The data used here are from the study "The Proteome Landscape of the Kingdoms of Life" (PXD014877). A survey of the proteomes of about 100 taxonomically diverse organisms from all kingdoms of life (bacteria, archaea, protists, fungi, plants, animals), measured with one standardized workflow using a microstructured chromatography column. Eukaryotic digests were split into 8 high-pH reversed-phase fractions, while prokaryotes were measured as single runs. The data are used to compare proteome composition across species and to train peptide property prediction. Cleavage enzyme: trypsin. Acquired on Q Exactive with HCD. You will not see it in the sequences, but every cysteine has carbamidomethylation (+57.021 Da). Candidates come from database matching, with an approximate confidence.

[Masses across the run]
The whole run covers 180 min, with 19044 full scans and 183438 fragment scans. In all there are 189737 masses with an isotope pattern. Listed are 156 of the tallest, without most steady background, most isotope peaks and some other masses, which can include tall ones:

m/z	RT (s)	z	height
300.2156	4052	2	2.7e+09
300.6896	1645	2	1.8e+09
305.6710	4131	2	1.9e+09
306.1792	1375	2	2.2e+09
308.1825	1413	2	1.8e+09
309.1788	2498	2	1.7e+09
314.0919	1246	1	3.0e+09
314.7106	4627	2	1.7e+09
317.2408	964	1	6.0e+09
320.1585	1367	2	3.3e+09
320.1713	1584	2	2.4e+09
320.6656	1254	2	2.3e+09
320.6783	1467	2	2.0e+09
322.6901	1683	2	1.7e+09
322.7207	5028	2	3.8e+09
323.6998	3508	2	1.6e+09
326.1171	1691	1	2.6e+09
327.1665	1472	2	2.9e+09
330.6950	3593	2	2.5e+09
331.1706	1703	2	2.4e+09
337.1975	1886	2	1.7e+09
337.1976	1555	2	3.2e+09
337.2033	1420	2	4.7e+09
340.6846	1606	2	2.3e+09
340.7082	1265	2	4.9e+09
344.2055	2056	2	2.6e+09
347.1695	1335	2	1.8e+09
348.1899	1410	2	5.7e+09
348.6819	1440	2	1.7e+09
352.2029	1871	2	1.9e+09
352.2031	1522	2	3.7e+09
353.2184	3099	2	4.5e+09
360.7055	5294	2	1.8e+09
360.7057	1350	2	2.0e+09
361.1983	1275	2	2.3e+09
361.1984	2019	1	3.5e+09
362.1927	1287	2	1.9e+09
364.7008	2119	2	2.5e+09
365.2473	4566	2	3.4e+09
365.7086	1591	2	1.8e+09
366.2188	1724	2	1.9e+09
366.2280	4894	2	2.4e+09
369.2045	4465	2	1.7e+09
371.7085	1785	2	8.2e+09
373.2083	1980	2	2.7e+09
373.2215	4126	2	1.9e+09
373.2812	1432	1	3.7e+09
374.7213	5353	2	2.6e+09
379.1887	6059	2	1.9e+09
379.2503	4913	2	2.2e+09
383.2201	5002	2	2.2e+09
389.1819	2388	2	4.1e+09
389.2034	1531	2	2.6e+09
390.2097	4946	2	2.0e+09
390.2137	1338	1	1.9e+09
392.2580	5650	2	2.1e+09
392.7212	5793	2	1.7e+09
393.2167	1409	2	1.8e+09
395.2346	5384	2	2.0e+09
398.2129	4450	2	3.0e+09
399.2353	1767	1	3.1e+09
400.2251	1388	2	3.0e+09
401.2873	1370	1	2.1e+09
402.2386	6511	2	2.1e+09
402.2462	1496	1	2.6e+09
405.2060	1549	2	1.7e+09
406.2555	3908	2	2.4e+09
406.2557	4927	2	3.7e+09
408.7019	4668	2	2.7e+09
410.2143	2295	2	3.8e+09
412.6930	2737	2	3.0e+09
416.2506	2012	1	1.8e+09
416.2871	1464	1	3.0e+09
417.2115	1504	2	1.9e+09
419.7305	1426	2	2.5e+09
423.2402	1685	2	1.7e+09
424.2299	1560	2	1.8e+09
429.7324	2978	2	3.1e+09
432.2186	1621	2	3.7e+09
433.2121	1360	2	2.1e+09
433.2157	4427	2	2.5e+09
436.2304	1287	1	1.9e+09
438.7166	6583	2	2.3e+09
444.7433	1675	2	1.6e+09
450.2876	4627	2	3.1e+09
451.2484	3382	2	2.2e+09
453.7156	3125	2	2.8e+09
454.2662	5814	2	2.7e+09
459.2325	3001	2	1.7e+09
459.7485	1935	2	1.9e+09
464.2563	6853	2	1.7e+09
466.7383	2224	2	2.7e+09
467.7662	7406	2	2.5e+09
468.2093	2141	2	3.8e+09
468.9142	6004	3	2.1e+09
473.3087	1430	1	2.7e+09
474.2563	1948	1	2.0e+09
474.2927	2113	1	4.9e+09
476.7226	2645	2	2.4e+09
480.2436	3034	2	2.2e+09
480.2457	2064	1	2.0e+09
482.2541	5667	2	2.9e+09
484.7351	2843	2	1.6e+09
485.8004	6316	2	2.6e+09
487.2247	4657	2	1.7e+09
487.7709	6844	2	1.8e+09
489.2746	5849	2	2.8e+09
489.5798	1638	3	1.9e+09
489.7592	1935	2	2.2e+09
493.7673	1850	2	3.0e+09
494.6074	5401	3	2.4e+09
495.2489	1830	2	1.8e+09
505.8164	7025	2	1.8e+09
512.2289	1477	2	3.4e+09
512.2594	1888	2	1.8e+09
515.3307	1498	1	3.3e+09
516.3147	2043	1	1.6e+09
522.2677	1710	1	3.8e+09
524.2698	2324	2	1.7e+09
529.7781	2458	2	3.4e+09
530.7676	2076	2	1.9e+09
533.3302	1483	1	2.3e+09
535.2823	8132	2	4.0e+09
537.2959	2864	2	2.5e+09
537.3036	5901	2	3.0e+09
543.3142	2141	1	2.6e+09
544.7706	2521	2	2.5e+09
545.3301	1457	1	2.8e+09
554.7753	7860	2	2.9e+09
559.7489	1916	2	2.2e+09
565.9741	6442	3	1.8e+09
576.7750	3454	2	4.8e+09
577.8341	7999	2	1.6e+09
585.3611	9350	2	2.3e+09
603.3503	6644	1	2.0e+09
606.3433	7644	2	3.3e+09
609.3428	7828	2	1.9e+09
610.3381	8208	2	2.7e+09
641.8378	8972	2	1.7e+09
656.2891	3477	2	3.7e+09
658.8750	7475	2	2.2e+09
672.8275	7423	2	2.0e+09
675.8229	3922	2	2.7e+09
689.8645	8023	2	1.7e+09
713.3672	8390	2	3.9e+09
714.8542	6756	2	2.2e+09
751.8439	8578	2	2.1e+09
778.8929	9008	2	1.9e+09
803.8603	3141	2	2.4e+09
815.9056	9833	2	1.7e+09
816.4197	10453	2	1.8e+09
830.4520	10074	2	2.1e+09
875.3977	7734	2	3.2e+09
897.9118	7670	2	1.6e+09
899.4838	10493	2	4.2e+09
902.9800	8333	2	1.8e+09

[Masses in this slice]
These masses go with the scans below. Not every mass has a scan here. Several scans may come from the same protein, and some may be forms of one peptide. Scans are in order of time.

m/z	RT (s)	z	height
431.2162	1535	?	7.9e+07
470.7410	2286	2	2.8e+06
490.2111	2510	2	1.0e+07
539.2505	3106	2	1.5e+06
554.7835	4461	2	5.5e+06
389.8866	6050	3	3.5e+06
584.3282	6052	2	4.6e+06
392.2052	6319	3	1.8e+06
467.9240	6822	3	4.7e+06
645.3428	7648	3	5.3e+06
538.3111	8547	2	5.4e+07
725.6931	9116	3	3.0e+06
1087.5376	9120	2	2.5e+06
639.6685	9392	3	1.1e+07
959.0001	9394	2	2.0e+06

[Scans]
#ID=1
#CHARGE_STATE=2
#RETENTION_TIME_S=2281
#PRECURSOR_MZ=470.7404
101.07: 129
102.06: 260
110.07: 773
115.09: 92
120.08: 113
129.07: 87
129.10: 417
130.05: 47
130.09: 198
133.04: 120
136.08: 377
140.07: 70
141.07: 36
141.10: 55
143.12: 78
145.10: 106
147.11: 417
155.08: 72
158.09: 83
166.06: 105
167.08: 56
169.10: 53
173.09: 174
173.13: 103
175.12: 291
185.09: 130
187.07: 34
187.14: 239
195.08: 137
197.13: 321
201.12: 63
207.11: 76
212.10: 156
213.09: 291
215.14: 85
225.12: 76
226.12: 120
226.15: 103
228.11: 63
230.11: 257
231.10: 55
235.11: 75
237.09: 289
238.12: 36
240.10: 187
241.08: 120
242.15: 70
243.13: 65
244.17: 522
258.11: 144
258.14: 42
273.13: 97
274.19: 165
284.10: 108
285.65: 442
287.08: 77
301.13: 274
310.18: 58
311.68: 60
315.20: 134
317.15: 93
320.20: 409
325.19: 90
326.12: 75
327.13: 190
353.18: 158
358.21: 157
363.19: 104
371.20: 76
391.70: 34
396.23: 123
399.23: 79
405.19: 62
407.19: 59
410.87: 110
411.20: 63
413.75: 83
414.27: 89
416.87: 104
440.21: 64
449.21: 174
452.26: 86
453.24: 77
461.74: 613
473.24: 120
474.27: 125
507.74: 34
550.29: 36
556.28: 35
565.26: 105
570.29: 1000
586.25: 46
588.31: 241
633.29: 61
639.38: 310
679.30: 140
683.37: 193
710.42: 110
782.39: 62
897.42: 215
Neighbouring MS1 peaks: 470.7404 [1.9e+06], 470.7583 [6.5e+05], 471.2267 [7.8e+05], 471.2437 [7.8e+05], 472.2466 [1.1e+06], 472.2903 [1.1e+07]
Proposed sequence: QELPDNPK
Confidence in the match: 0.99
Runners-up: none in contention
Ion assignments: [(570.29, "y5"), (461.74, "p-H2O++"), (244.17, "y2"), (285.65, "y5++"), (147.11, "y1"), (129.10, "y1-H2O"), (102.06, "immonium E"), (230.11, "a2"), (130.09, "y1-NH3"), (683.37, "y6"), (327.13, "int. PDN"), (240.10, "b2-H2O"), (353.18, "b3-H2O"), (358.21, "y3"), (258.11, "b2"), (679.30, "b6-H2O"), (101.07, "a1"), (473.24, "y4"), (241.08, "b2-NH3"), (565.26, "b5-H2O"), (226.15, "y2-H2O"), (371.20, "b3")]

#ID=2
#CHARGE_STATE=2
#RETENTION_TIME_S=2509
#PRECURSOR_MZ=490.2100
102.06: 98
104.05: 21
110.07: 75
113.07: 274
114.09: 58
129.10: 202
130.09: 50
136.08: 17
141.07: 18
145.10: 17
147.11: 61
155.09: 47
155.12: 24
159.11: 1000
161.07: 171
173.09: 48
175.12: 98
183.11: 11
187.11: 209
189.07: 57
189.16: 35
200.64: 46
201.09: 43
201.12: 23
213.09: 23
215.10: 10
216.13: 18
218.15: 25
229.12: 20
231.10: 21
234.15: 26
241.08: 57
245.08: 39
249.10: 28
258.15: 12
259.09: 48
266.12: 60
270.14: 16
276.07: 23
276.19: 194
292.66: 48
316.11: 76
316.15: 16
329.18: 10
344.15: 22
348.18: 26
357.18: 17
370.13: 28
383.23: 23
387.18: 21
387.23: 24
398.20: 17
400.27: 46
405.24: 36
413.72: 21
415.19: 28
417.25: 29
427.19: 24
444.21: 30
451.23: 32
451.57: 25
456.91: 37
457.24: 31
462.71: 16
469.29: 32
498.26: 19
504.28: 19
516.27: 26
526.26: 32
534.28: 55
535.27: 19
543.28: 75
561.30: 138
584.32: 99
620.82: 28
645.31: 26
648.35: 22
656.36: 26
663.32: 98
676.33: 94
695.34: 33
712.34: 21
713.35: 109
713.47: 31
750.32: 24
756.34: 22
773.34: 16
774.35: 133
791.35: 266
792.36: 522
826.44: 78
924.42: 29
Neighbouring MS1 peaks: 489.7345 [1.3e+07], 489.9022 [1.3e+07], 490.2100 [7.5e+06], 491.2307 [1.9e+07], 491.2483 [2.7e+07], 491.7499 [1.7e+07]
Proposed sequence: GMDDGSLER
Confidence in the match: 0.99
Runners-up: none in contention
Ion assignments: [(791.35, "y7"), (161.07, "a2"), (561.30, "y5"), (102.06, "immonium E"), (175.12, "y1"), (676.33, "y6"), (189.07, "b2"), (417.25, "y3"), (104.05, "immonium M"), (504.28, "y4"), (773.34, "y7-H2O")]

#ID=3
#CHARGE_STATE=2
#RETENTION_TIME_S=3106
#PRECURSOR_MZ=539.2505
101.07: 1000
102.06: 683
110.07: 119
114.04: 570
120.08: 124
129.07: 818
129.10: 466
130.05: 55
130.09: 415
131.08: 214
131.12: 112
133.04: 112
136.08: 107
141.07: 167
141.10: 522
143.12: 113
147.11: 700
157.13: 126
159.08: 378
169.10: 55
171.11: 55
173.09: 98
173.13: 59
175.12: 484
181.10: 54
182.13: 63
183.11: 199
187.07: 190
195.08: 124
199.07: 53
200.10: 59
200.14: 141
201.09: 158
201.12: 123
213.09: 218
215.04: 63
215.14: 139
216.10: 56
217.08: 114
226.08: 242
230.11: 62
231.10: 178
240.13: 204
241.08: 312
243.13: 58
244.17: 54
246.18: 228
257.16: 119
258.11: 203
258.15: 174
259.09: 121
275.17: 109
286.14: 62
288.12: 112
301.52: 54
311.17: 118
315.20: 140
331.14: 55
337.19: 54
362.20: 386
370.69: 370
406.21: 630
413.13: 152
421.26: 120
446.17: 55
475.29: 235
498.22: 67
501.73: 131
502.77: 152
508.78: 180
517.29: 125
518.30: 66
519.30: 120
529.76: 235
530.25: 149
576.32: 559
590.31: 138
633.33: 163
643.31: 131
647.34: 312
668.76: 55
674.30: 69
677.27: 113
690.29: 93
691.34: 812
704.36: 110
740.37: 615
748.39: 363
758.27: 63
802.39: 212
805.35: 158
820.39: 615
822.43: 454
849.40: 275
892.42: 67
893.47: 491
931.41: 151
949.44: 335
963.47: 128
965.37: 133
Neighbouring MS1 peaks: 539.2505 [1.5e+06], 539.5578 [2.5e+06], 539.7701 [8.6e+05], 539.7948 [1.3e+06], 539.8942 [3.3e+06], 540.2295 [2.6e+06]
Proposed sequence: GAEEDGLCVK
Confidence in the match: 0.90
Runners-up: none in contention
Ion assignments: [(101.07, "a2"), (129.07, "b2"), (691.34, "y6"), (147.11, "y1"), (102.06, "immonium E"), (406.21, "y3"), (820.39, "y7"), (576.32, "y5"), (129.10, "y1-H2O"), (130.09, "y1-NH3"), (949.44, "y8"), (246.18, "y2"), (258.11, "b3"), (931.41, "y8-H2O"), (501.73, "y9-H2O++"), (519.30, "y4"), (133.04, "immonium C(cam)"), (230.11, "a3"), (286.14, "int. DGL"), (446.17, "int. DGLC"), (331.14, "int. GLC")]

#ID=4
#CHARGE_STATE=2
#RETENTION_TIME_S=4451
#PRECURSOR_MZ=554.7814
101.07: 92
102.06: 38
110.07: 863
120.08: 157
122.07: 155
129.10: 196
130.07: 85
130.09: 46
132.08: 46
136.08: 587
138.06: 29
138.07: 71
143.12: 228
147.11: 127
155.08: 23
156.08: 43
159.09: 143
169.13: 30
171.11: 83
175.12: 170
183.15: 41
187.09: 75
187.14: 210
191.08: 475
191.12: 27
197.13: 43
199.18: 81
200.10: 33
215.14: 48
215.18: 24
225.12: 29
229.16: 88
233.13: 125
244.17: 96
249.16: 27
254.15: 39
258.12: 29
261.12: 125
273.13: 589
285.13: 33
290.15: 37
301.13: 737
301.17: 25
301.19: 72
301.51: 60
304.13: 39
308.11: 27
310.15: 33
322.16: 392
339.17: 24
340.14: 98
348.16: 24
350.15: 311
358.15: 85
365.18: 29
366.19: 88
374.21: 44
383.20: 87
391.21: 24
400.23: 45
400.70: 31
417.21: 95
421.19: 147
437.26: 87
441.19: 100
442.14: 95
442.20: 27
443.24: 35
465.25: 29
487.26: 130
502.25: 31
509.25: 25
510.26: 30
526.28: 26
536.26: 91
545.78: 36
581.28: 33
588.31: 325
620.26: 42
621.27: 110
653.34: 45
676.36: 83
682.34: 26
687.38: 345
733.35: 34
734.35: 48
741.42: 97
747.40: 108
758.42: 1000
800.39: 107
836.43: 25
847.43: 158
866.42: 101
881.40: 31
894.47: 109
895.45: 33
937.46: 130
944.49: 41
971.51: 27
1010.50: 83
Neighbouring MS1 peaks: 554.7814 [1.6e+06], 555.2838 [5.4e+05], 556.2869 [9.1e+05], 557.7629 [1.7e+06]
Proposed sequence: YWAVTSPQR via the M+1 peak
Confidence in the match: 0.90
Runners-up: none in contention
Ion assignments: [(758.42, "y7"), (136.08, "immonium Y"), (322.16, "a2"), (687.38, "y6"), (588.31, "y5"), (350.15, "b2"), (175.12, "y1"), (421.19, "b3"), (159.09, "immonium W"), (487.26, "y4"), (101.07, "immonium Q"), (383.20, "y3-NH3"), (400.23, "y3"), (944.49, "y8"), (502.25, "b4-H2O")]

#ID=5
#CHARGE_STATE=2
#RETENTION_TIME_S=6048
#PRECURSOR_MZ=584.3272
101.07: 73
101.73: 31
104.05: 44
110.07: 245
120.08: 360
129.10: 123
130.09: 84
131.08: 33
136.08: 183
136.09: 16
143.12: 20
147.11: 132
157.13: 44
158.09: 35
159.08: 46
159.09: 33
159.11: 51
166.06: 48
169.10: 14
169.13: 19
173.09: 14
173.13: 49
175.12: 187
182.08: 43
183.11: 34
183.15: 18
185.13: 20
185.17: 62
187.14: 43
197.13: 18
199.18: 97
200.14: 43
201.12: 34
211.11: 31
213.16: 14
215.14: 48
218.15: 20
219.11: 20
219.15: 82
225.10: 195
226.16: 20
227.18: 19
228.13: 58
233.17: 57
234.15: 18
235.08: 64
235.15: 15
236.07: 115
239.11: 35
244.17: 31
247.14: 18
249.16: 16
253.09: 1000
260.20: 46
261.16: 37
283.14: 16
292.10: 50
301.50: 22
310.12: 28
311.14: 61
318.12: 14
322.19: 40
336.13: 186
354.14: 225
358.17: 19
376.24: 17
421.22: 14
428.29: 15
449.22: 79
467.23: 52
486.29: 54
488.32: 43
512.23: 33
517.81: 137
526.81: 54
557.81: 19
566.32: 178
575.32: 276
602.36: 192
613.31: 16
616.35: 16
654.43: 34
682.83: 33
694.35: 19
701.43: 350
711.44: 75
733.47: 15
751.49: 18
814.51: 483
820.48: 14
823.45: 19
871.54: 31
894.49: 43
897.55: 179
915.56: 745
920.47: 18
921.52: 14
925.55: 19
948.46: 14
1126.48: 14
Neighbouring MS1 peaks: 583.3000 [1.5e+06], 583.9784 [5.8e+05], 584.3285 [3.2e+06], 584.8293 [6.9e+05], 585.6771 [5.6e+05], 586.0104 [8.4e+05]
Proposed sequence: DHTLVNSLIR
Confidence in the match: 0.99
Runners-up: none in contention
Ion assignments: [(253.09, "b2"), (915.56, "y8"), (814.51, "y7"), (701.43, "y6"), (575.32, "p-H2O++"), (110.07, "immonium H"), (354.14, "b3"), (225.10, "a2"), (602.36, "y5"), (175.12, "y1"), (336.13, "b3-H2O"), (897.55, "y8-H2O"), (517.81, "y9-H2O++"), (199.18, "int. LI-CO"), (449.22, "b4-H2O"), (235.08, "b2-H2O"), (185.17, "int. LV-CO"), (526.81, "y9++"), (467.23, "b4"), (173.13, "int. SL-CO"), (215.14, "int. TL"), (187.14, "int. TL-CO"), (488.32, "y4"), (239.11, "int. HT"), (158.09, "y1-NH3"), (183.11, "int. SL-H2O"), (201.12, "int. SL"), (227.18, "int. LI"), (197.13, "int. TL-H2O"), (213.16, "int. LV")]

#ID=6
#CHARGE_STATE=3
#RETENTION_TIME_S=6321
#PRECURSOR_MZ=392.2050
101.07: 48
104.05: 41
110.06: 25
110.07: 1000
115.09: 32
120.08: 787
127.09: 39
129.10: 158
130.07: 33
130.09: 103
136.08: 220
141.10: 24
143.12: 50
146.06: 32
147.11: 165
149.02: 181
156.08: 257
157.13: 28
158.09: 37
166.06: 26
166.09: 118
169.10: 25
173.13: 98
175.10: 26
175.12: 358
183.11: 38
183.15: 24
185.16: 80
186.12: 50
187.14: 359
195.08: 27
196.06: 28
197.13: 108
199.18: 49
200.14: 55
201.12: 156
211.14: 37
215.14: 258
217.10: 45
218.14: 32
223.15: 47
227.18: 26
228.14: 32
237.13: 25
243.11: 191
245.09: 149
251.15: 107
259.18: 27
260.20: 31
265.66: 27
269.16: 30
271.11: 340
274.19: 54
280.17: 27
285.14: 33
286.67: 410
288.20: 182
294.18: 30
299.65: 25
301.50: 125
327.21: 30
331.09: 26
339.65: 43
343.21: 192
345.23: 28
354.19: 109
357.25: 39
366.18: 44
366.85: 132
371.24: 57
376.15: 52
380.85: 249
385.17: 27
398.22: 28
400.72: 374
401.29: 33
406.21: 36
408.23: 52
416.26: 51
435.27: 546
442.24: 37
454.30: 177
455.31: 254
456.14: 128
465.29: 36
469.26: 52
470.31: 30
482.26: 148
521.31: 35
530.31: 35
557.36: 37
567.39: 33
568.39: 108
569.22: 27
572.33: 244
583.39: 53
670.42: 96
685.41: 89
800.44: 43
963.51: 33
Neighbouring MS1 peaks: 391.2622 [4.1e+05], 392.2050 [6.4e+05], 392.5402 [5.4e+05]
Proposed sequence: NPYDLHFIR
Confidence in the match: 0.99
Runners-up: none in contention
Ion assignments: [(110.07, "immonium H"), (120.08, "immonium F"), (435.27, "y3"), (286.67, "y4++"), (400.72, "y6++"), (175.12, "y1"), (572.33, "y4"), (136.08, "immonium Y"), (343.21, "y5++"), (288.20, "y2"), (482.26, "y7++"), (354.19, "y8+++"), (251.15, "int. LH"), (685.41, "y5"), (376.15, "int. PYD"), (223.15, "int. LH-CO"), (366.18, "int. DLH"), (800.44, "y6"), (158.09, "y1-NH3"), (285.14, "int. HF"), (963.51, "y7"), (218.14, "y3++"), (398.22, "int. LHF"), (195.08, "b2-NH3")]

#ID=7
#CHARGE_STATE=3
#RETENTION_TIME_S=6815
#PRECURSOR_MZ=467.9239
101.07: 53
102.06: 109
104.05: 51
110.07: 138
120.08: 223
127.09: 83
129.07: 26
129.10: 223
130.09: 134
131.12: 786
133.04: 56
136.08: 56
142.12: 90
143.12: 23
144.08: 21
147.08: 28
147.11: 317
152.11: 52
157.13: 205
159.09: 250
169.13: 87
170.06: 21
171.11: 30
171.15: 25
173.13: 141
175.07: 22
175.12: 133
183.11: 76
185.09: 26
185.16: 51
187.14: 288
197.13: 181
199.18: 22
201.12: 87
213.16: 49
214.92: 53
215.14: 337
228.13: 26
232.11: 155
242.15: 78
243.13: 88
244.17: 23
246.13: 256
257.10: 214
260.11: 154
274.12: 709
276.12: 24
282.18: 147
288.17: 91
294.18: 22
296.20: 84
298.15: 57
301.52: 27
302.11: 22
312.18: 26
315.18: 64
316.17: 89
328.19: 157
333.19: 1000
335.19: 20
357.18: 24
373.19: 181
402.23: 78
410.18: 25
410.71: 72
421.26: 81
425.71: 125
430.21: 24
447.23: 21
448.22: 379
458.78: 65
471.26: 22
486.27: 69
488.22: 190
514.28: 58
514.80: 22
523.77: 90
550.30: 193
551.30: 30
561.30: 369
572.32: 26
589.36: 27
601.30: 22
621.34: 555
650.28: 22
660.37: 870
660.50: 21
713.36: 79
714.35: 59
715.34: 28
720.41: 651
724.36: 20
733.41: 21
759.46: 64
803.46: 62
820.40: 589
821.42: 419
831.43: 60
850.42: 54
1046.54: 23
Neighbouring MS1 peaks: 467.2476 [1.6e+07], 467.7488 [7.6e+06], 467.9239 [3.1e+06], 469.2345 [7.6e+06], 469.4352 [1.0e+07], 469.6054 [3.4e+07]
Proposed sequence: IEIPVHYAGQFK
Confidence in the match: 0.70
Runners-up: none in contention
Ion assignments: [(215.14, "a2"), (147.11, "y1"), (129.10, "y1-H2O"), (120.08, "immonium F"), (550.30, "y5"), (110.07, "immonium H"), (130.09, "y1-NH3"), (425.71, "y7++"), (102.06, "immonium E"), (523.77, "y9++"), (243.13, "b2"), (713.36, "y6"), (136.08, "immonium Y"), (850.42, "y7"), (101.07, "immonium Q"), (357.18, "y6++"), (1046.54, "y9"), (294.18, "y2")]

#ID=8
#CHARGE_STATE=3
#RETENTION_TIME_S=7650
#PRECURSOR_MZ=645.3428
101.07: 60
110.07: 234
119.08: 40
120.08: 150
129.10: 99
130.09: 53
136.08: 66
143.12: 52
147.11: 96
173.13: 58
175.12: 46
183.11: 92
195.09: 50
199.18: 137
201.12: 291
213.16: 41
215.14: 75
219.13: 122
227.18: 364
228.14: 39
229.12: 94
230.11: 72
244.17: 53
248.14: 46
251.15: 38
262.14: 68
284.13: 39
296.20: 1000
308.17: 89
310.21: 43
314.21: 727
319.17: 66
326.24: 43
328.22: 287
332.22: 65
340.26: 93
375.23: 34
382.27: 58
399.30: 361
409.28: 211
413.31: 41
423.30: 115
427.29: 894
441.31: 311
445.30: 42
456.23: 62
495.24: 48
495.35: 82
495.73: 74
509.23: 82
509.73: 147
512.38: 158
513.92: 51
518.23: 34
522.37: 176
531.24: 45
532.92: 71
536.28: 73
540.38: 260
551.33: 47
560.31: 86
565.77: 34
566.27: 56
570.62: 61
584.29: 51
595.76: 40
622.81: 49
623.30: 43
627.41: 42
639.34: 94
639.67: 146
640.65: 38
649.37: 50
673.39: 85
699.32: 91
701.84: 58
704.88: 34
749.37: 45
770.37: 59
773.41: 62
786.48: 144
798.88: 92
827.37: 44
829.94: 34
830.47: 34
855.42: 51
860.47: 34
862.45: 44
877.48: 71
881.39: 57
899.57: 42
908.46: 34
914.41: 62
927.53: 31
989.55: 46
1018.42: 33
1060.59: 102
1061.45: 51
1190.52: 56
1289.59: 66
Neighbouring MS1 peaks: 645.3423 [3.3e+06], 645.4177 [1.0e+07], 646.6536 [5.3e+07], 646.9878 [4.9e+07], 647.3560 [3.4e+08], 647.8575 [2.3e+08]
Proposed sequence: QFLHDQEHILLGQLDK
Confidence in the match: 0.99
Runners-up: none in contention
Ion assignments: [(110.07, "immonium H"), (120.08, "immonium F"), (509.73, "b8-NH3++"), (639.67, "p-NH3+++"), (786.48, "y7"), (129.10, "y1-H2O"), (147.11, "y1"), (639.34, "p-H2O+++"), (560.31, "y5"), (673.39, "y6"), (509.23, "b8-H2O++"), (262.14, "y2"), (773.41, "y13++"), (101.07, "a1"), (881.39, "b7-NH3"), (566.27, "b9-NH3++"), (130.09, "y1-NH3"), (622.81, "b10-NH3++"), (248.14, "a2"), (623.30, "b5-H2O"), (518.23, "b8++"), (565.77, "b9-H2O++"), (375.23, "y3"), (704.88, "y12++")]

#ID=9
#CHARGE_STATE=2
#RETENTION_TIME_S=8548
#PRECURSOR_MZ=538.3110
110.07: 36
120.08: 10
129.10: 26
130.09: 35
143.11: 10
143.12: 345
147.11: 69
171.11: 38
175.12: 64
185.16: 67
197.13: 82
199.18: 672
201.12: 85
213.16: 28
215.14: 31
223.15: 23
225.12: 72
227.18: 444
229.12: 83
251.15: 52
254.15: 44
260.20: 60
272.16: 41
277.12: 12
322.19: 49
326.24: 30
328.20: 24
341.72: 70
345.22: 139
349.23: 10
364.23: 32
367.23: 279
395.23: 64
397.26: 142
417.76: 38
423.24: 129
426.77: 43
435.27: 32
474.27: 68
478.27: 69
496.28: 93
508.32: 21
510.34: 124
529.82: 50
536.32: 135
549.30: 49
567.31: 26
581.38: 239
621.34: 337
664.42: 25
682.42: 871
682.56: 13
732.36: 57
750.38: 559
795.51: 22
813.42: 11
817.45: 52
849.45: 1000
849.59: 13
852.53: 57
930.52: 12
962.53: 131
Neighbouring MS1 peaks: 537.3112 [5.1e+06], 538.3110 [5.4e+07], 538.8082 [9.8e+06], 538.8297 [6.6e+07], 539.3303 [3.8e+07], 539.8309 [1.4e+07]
Proposed sequence: LLVEFEGLR
Confidence in the match: 0.98
Runners-up: none in contention
Ion assignments: [(849.45, "y7"), (199.18, "a2"), (750.38, "y6"), (227.18, "b2"), (143.12, "int. GL-CO"), (621.34, "y5"), (345.22, "y3"), (962.53, "y8"), (201.12, "int. VE-CO"), (229.12, "int. VE"), (474.27, "y4"), (185.16, "int. LV-CO"), (175.12, "y1"), (732.36, "y6-H2O"), (171.11, "int. GL"), (326.24, "b3"), (213.16, "int. LV"), (328.20, "y3-NH3"), (277.12, "int. EF"), (120.08, "immonium F")]

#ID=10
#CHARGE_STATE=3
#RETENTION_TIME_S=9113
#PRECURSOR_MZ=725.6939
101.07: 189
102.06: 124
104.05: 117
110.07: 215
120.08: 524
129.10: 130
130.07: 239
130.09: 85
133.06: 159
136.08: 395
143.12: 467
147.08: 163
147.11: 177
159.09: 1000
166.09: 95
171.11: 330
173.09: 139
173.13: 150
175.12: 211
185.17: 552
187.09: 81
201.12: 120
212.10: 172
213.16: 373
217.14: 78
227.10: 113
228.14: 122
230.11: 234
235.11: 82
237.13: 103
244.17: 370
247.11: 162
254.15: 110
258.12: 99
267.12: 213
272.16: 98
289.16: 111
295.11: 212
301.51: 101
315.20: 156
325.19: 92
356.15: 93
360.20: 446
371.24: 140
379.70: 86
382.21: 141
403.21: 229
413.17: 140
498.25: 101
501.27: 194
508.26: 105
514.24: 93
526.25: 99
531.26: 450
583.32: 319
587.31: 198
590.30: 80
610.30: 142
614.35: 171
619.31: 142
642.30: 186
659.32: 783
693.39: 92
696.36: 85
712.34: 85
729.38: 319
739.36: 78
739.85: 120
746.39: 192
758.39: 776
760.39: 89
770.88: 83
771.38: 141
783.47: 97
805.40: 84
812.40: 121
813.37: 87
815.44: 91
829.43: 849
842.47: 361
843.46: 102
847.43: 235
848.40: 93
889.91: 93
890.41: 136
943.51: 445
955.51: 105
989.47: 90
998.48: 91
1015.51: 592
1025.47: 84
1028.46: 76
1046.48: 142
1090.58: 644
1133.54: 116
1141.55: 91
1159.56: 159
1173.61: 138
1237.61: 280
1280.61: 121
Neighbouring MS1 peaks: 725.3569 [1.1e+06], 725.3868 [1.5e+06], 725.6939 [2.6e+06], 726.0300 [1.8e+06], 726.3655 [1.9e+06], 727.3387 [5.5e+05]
Proposed sequence: GLTQFSPEEGIWAVQQNGGR via the M+1 peak
Confidence in the match: 0.99
Runners-up: none in contention
Ion assignments: [(159.09, "immonium W"), (829.43, "y8"), (659.32, "y6"), (758.39, "y7"), (1015.51, "y9"), (120.08, "immonium F"), (143.12, "a2"), (531.26, "y5"), (244.17, "a3"), (171.11, "b2"), (403.21, "y4"), (175.12, "y1"), (101.07, "immonium Q"), (642.30, "y6-NH3"), (1159.56, "b11"), (1046.48, "b10"), (382.21, "b4-H2O"), (102.06, "immonium E"), (228.14, "int. VQ"), (812.40, "y8-NH3"), (227.10, "int. PE"), (289.16, "y3"), (254.15, "b3-H2O"), (508.26, "y9++"), (258.12, "int. WA"), (526.25, "int. PEEGI"), (272.16, "b3"), (356.15, "int. PEE"), (514.24, "y5-NH3"), (998.48, "y9-NH3"), (1141.55, "b11-H2O"), (989.47, "b9"), (379.70, "y7++"), (712.34, "int. PEEGIW"), (805.40, "y15-H2O++"), (770.88, "y14++"), (235.11, "int. FS")]

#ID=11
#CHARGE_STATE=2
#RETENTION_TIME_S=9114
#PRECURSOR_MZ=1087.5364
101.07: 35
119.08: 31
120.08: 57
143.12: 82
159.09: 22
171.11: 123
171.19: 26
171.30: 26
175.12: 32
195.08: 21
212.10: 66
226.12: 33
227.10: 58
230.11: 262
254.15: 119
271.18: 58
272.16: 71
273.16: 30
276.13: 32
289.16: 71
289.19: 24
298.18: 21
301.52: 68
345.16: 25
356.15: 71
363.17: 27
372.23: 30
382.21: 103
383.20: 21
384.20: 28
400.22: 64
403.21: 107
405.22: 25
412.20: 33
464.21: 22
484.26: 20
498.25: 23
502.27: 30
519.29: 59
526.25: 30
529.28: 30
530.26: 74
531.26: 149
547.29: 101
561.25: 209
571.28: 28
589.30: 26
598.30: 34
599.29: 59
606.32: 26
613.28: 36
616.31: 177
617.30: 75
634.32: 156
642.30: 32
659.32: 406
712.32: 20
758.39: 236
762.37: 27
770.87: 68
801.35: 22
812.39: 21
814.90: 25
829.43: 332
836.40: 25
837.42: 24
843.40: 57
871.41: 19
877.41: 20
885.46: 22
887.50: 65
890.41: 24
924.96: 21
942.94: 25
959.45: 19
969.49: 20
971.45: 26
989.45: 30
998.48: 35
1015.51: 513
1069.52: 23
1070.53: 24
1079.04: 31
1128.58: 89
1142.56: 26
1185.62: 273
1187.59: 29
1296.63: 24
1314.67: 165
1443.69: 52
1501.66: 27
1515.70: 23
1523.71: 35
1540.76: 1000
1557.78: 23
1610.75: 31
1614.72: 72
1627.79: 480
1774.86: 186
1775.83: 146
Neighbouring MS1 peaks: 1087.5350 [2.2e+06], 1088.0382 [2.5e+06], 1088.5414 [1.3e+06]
Proposed sequence: GLTQFSPEEGIWAVQQNGGR
Confidence in the match: 0.99
Runners-up: none in contention
Ion assignments: [(1540.76, "y14"), (1015.51, "y9"), (1627.79, "y15"), (659.32, "y6"), (829.43, "y8"), (1185.62, "y11"), (230.11, "int. TQ"), (758.39, "y7"), (1774.86, "y16"), (616.31, "b6-H2O"), (1314.67, "y12"), (634.32, "b6"), (531.26, "y5"), (171.11, "b2"), (254.15, "b3-H2O"), (403.21, "y4"), (382.21, "b4-H2O"), (547.29, "b5"), (1128.58, "y10"), (143.12, "a2"), (617.30, "b6-NH3"), (530.26, "b5-NH3"), (356.15, "int. PEE"), (289.16, "y3"), (272.16, "b3"), (770.87, "y14++"), (212.10, "int. TQ-H2O"), (400.22, "b4"), (519.29, "a5"), (227.10, "int. PE"), (843.40, "b8-NH3"), (120.08, "immonium F"), (1443.69, "y13"), (101.07, "immonium Q"), (1523.71, "y14-NH3"), (998.48, "y9-NH3"), (175.12, "y1"), (642.30, "y6-NH3"), (276.13, "int. QF"), (1610.75, "y15-NH3"), (372.23, "a4"), (529.28, "b5-H2O"), (526.25, "int. PEEGI"), (989.45, "b9"), (762.37, "y14-NH3++"), (363.17, "int. QFS"), (971.45, "b9-H2O"), (345.16, "int. QFS-H2O"), (942.94, "y17-H2O++"), (1296.63, "y12-H2O"), (159.09, "immonium W"), (464.21, "int. TQFS"), (812.39, "y8-NH3")]

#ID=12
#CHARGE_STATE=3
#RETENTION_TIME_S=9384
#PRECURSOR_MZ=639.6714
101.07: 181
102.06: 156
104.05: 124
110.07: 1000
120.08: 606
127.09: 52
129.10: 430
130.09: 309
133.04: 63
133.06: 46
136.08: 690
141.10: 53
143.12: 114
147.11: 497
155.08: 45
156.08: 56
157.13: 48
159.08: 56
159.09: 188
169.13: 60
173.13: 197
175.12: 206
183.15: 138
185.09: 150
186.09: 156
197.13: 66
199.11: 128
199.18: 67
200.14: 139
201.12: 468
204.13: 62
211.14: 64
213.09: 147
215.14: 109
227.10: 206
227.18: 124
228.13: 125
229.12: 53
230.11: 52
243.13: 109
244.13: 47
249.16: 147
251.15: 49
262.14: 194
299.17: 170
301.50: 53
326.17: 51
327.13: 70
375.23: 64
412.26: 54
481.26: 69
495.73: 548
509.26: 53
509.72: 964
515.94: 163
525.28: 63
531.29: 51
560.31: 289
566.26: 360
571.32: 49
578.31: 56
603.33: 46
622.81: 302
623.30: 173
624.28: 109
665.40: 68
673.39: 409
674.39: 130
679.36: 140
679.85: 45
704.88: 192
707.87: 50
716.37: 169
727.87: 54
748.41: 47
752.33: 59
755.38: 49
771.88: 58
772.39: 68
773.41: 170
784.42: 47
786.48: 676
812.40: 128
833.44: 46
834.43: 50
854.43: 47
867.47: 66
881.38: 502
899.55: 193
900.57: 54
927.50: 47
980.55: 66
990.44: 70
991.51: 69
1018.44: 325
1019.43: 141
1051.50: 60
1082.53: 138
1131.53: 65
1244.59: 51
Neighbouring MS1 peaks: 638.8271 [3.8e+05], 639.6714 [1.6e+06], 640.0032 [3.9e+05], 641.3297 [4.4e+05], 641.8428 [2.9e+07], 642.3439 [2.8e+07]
Compared with scan 8, this peptide measures about 17.01 Da lighter. Recurring here: scan 8's y1, y2, y3, y5, y6, y7, y12++ and y13++. Moved by the same mass, divided by the ion's charge: that scan's b8++ to 509.72.
Proposed sequence: (pyro)-QFLHDQEHILLGQLDK
Confidence in the match: 0.90
Runners-up: none in contention
Ion assignments: [(110.07, "immonium H"), (509.72, "b8++"), (786.48, "y7"), (120.08, "immonium F"), (881.38, "b7"), (147.11, "y1"), (201.12, "int. LD-CO"), (129.10, "y1-H2O"), (673.39, "y6"), (566.26, "b9++"), (1018.44, "b8"), (130.09, "y1-NH3"), (622.81, "b10++"), (560.31, "y5"), (262.14, "y2"), (899.55, "y8"), (704.88, "y12++"), (101.07, "immonium Q"), (773.41, "y13++"), (299.17, "int. LGQ"), (515.94, "y13+++"), (186.09, "int. GQ"), (102.06, "immonium E"), (679.36, "b11++"), (227.18, "int. IL"), (624.28, "b5"), (990.44, "a8"), (481.26, "a4"), (772.39, "b13++ isotope"), (199.18, "int. IL-CO"), (1131.53, "b9"), (375.23, "y3"), (752.33, "b6"), (771.88, "b13++"), (412.26, "int. LLGQ"), (509.26, "b4"), (229.12, "int. LD"), (1244.59, "b10"), (707.87, "b12++"), (251.15, "int. LH"), (244.13, "y2-H2O")]

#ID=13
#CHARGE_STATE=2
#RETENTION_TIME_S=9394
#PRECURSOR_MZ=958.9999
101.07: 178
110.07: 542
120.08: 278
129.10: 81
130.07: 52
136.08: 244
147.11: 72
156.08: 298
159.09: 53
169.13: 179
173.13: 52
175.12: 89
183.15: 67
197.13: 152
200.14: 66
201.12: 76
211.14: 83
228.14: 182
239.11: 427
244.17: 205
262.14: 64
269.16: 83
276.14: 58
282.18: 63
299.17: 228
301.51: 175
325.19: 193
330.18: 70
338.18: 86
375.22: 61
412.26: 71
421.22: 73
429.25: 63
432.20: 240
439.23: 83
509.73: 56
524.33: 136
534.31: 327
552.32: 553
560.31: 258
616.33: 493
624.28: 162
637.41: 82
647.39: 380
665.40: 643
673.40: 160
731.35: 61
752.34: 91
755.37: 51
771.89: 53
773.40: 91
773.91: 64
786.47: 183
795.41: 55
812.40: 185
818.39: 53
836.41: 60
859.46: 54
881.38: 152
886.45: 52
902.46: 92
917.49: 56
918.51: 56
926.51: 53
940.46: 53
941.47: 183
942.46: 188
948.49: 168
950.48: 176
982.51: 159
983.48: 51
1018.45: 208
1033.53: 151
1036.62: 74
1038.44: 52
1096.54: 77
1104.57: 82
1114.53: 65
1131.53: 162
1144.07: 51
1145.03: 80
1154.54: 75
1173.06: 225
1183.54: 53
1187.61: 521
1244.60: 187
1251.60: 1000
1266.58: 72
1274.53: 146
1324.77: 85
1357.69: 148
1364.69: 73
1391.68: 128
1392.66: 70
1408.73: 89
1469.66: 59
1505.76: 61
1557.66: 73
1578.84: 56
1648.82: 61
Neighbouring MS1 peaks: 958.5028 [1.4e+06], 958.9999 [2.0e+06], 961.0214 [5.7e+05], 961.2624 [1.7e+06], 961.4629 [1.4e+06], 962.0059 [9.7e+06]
Same neutral mass as scan 12, at another charge and at about the same time. Recurring here: that scan's b13++, y1, y2, y3, y5, y6, y7 and y13++.
Proposed sequence: (pyro)-QFLHDQEHILLGQLDK
Confidence in the match: 0.99
Runners-up: none in contention
Ion assignments: [(110.07, "immonium H"), (120.08, "immonium F"), (560.31, "y5"), (299.17, "int. LGQ"), (1018.45, "b8"), (1244.60, "b10"), (786.47, "y7"), (101.07, "immonium Q"), (950.48, "p-NH3++"), (1131.53, "b9"), (624.28, "b5"), (673.40, "y6"), (881.38, "b7"), (1357.69, "b11"), (773.40, "y13++"), (752.34, "b6"), (1408.73, "y12"), (129.10, "y1-H2O"), (1036.62, "y9"), (147.11, "y1"), (412.26, "int. LLGQ"), (262.14, "y2"), (375.22, "y3"), (509.73, "b8++"), (771.89, "b13++")]

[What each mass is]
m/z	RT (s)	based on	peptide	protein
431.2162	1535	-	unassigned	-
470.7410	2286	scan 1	QELPDNPK	TRIM7.1
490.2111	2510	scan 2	GMDDGSLER	DENND5A
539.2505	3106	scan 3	GAEEDGLCVK	TRIM7.1
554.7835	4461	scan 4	YWAVTSPQR via the M+1 peak	TRIM7.1
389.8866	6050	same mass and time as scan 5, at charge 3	DHTLVNSLIR	DENND5A
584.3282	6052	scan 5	DHTLVNSLIR	DENND5A
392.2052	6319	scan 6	NPYDLHFIR	GAREM1
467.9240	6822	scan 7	IEIPVHYAGQFK (uncertain)	GAREM1, if the peptide is right
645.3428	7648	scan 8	QFLHDQEHILLGQLDK	TRIM7.1
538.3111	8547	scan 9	LLVEFEGLR	TRIM7.1
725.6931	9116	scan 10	GLTQFSPEEGIWAVQQNGGR via the M+1 peak	TRIM7.1
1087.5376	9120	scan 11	GLTQFSPEEGIWAVQQNGGR	TRIM7.1
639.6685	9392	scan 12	(pyro)-QFLHDQEHILLGQLDK	TRIM7.1
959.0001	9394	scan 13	(pyro)-QFLHDQEHILLGQLDK	TRIM7.1

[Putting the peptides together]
- Scans 1, 3, 4, 8, 9, 10, 11, 12 and 13: 6 peptides of Tripartite motif containing 7.1, MHCB region (TRIM7.1, A0A8V0XE61). These scans cover residues 261-270, 354-378, 497-504 and 548-576 of its 638 residues.
- Scans 2 and 5: 2 peptides of DENN domain-containing protein 5A (DENND5A, Q6IQ26, Homo sapiens). These scans cover residues 1051-1059 and 1256-1265 of its 1287 residues.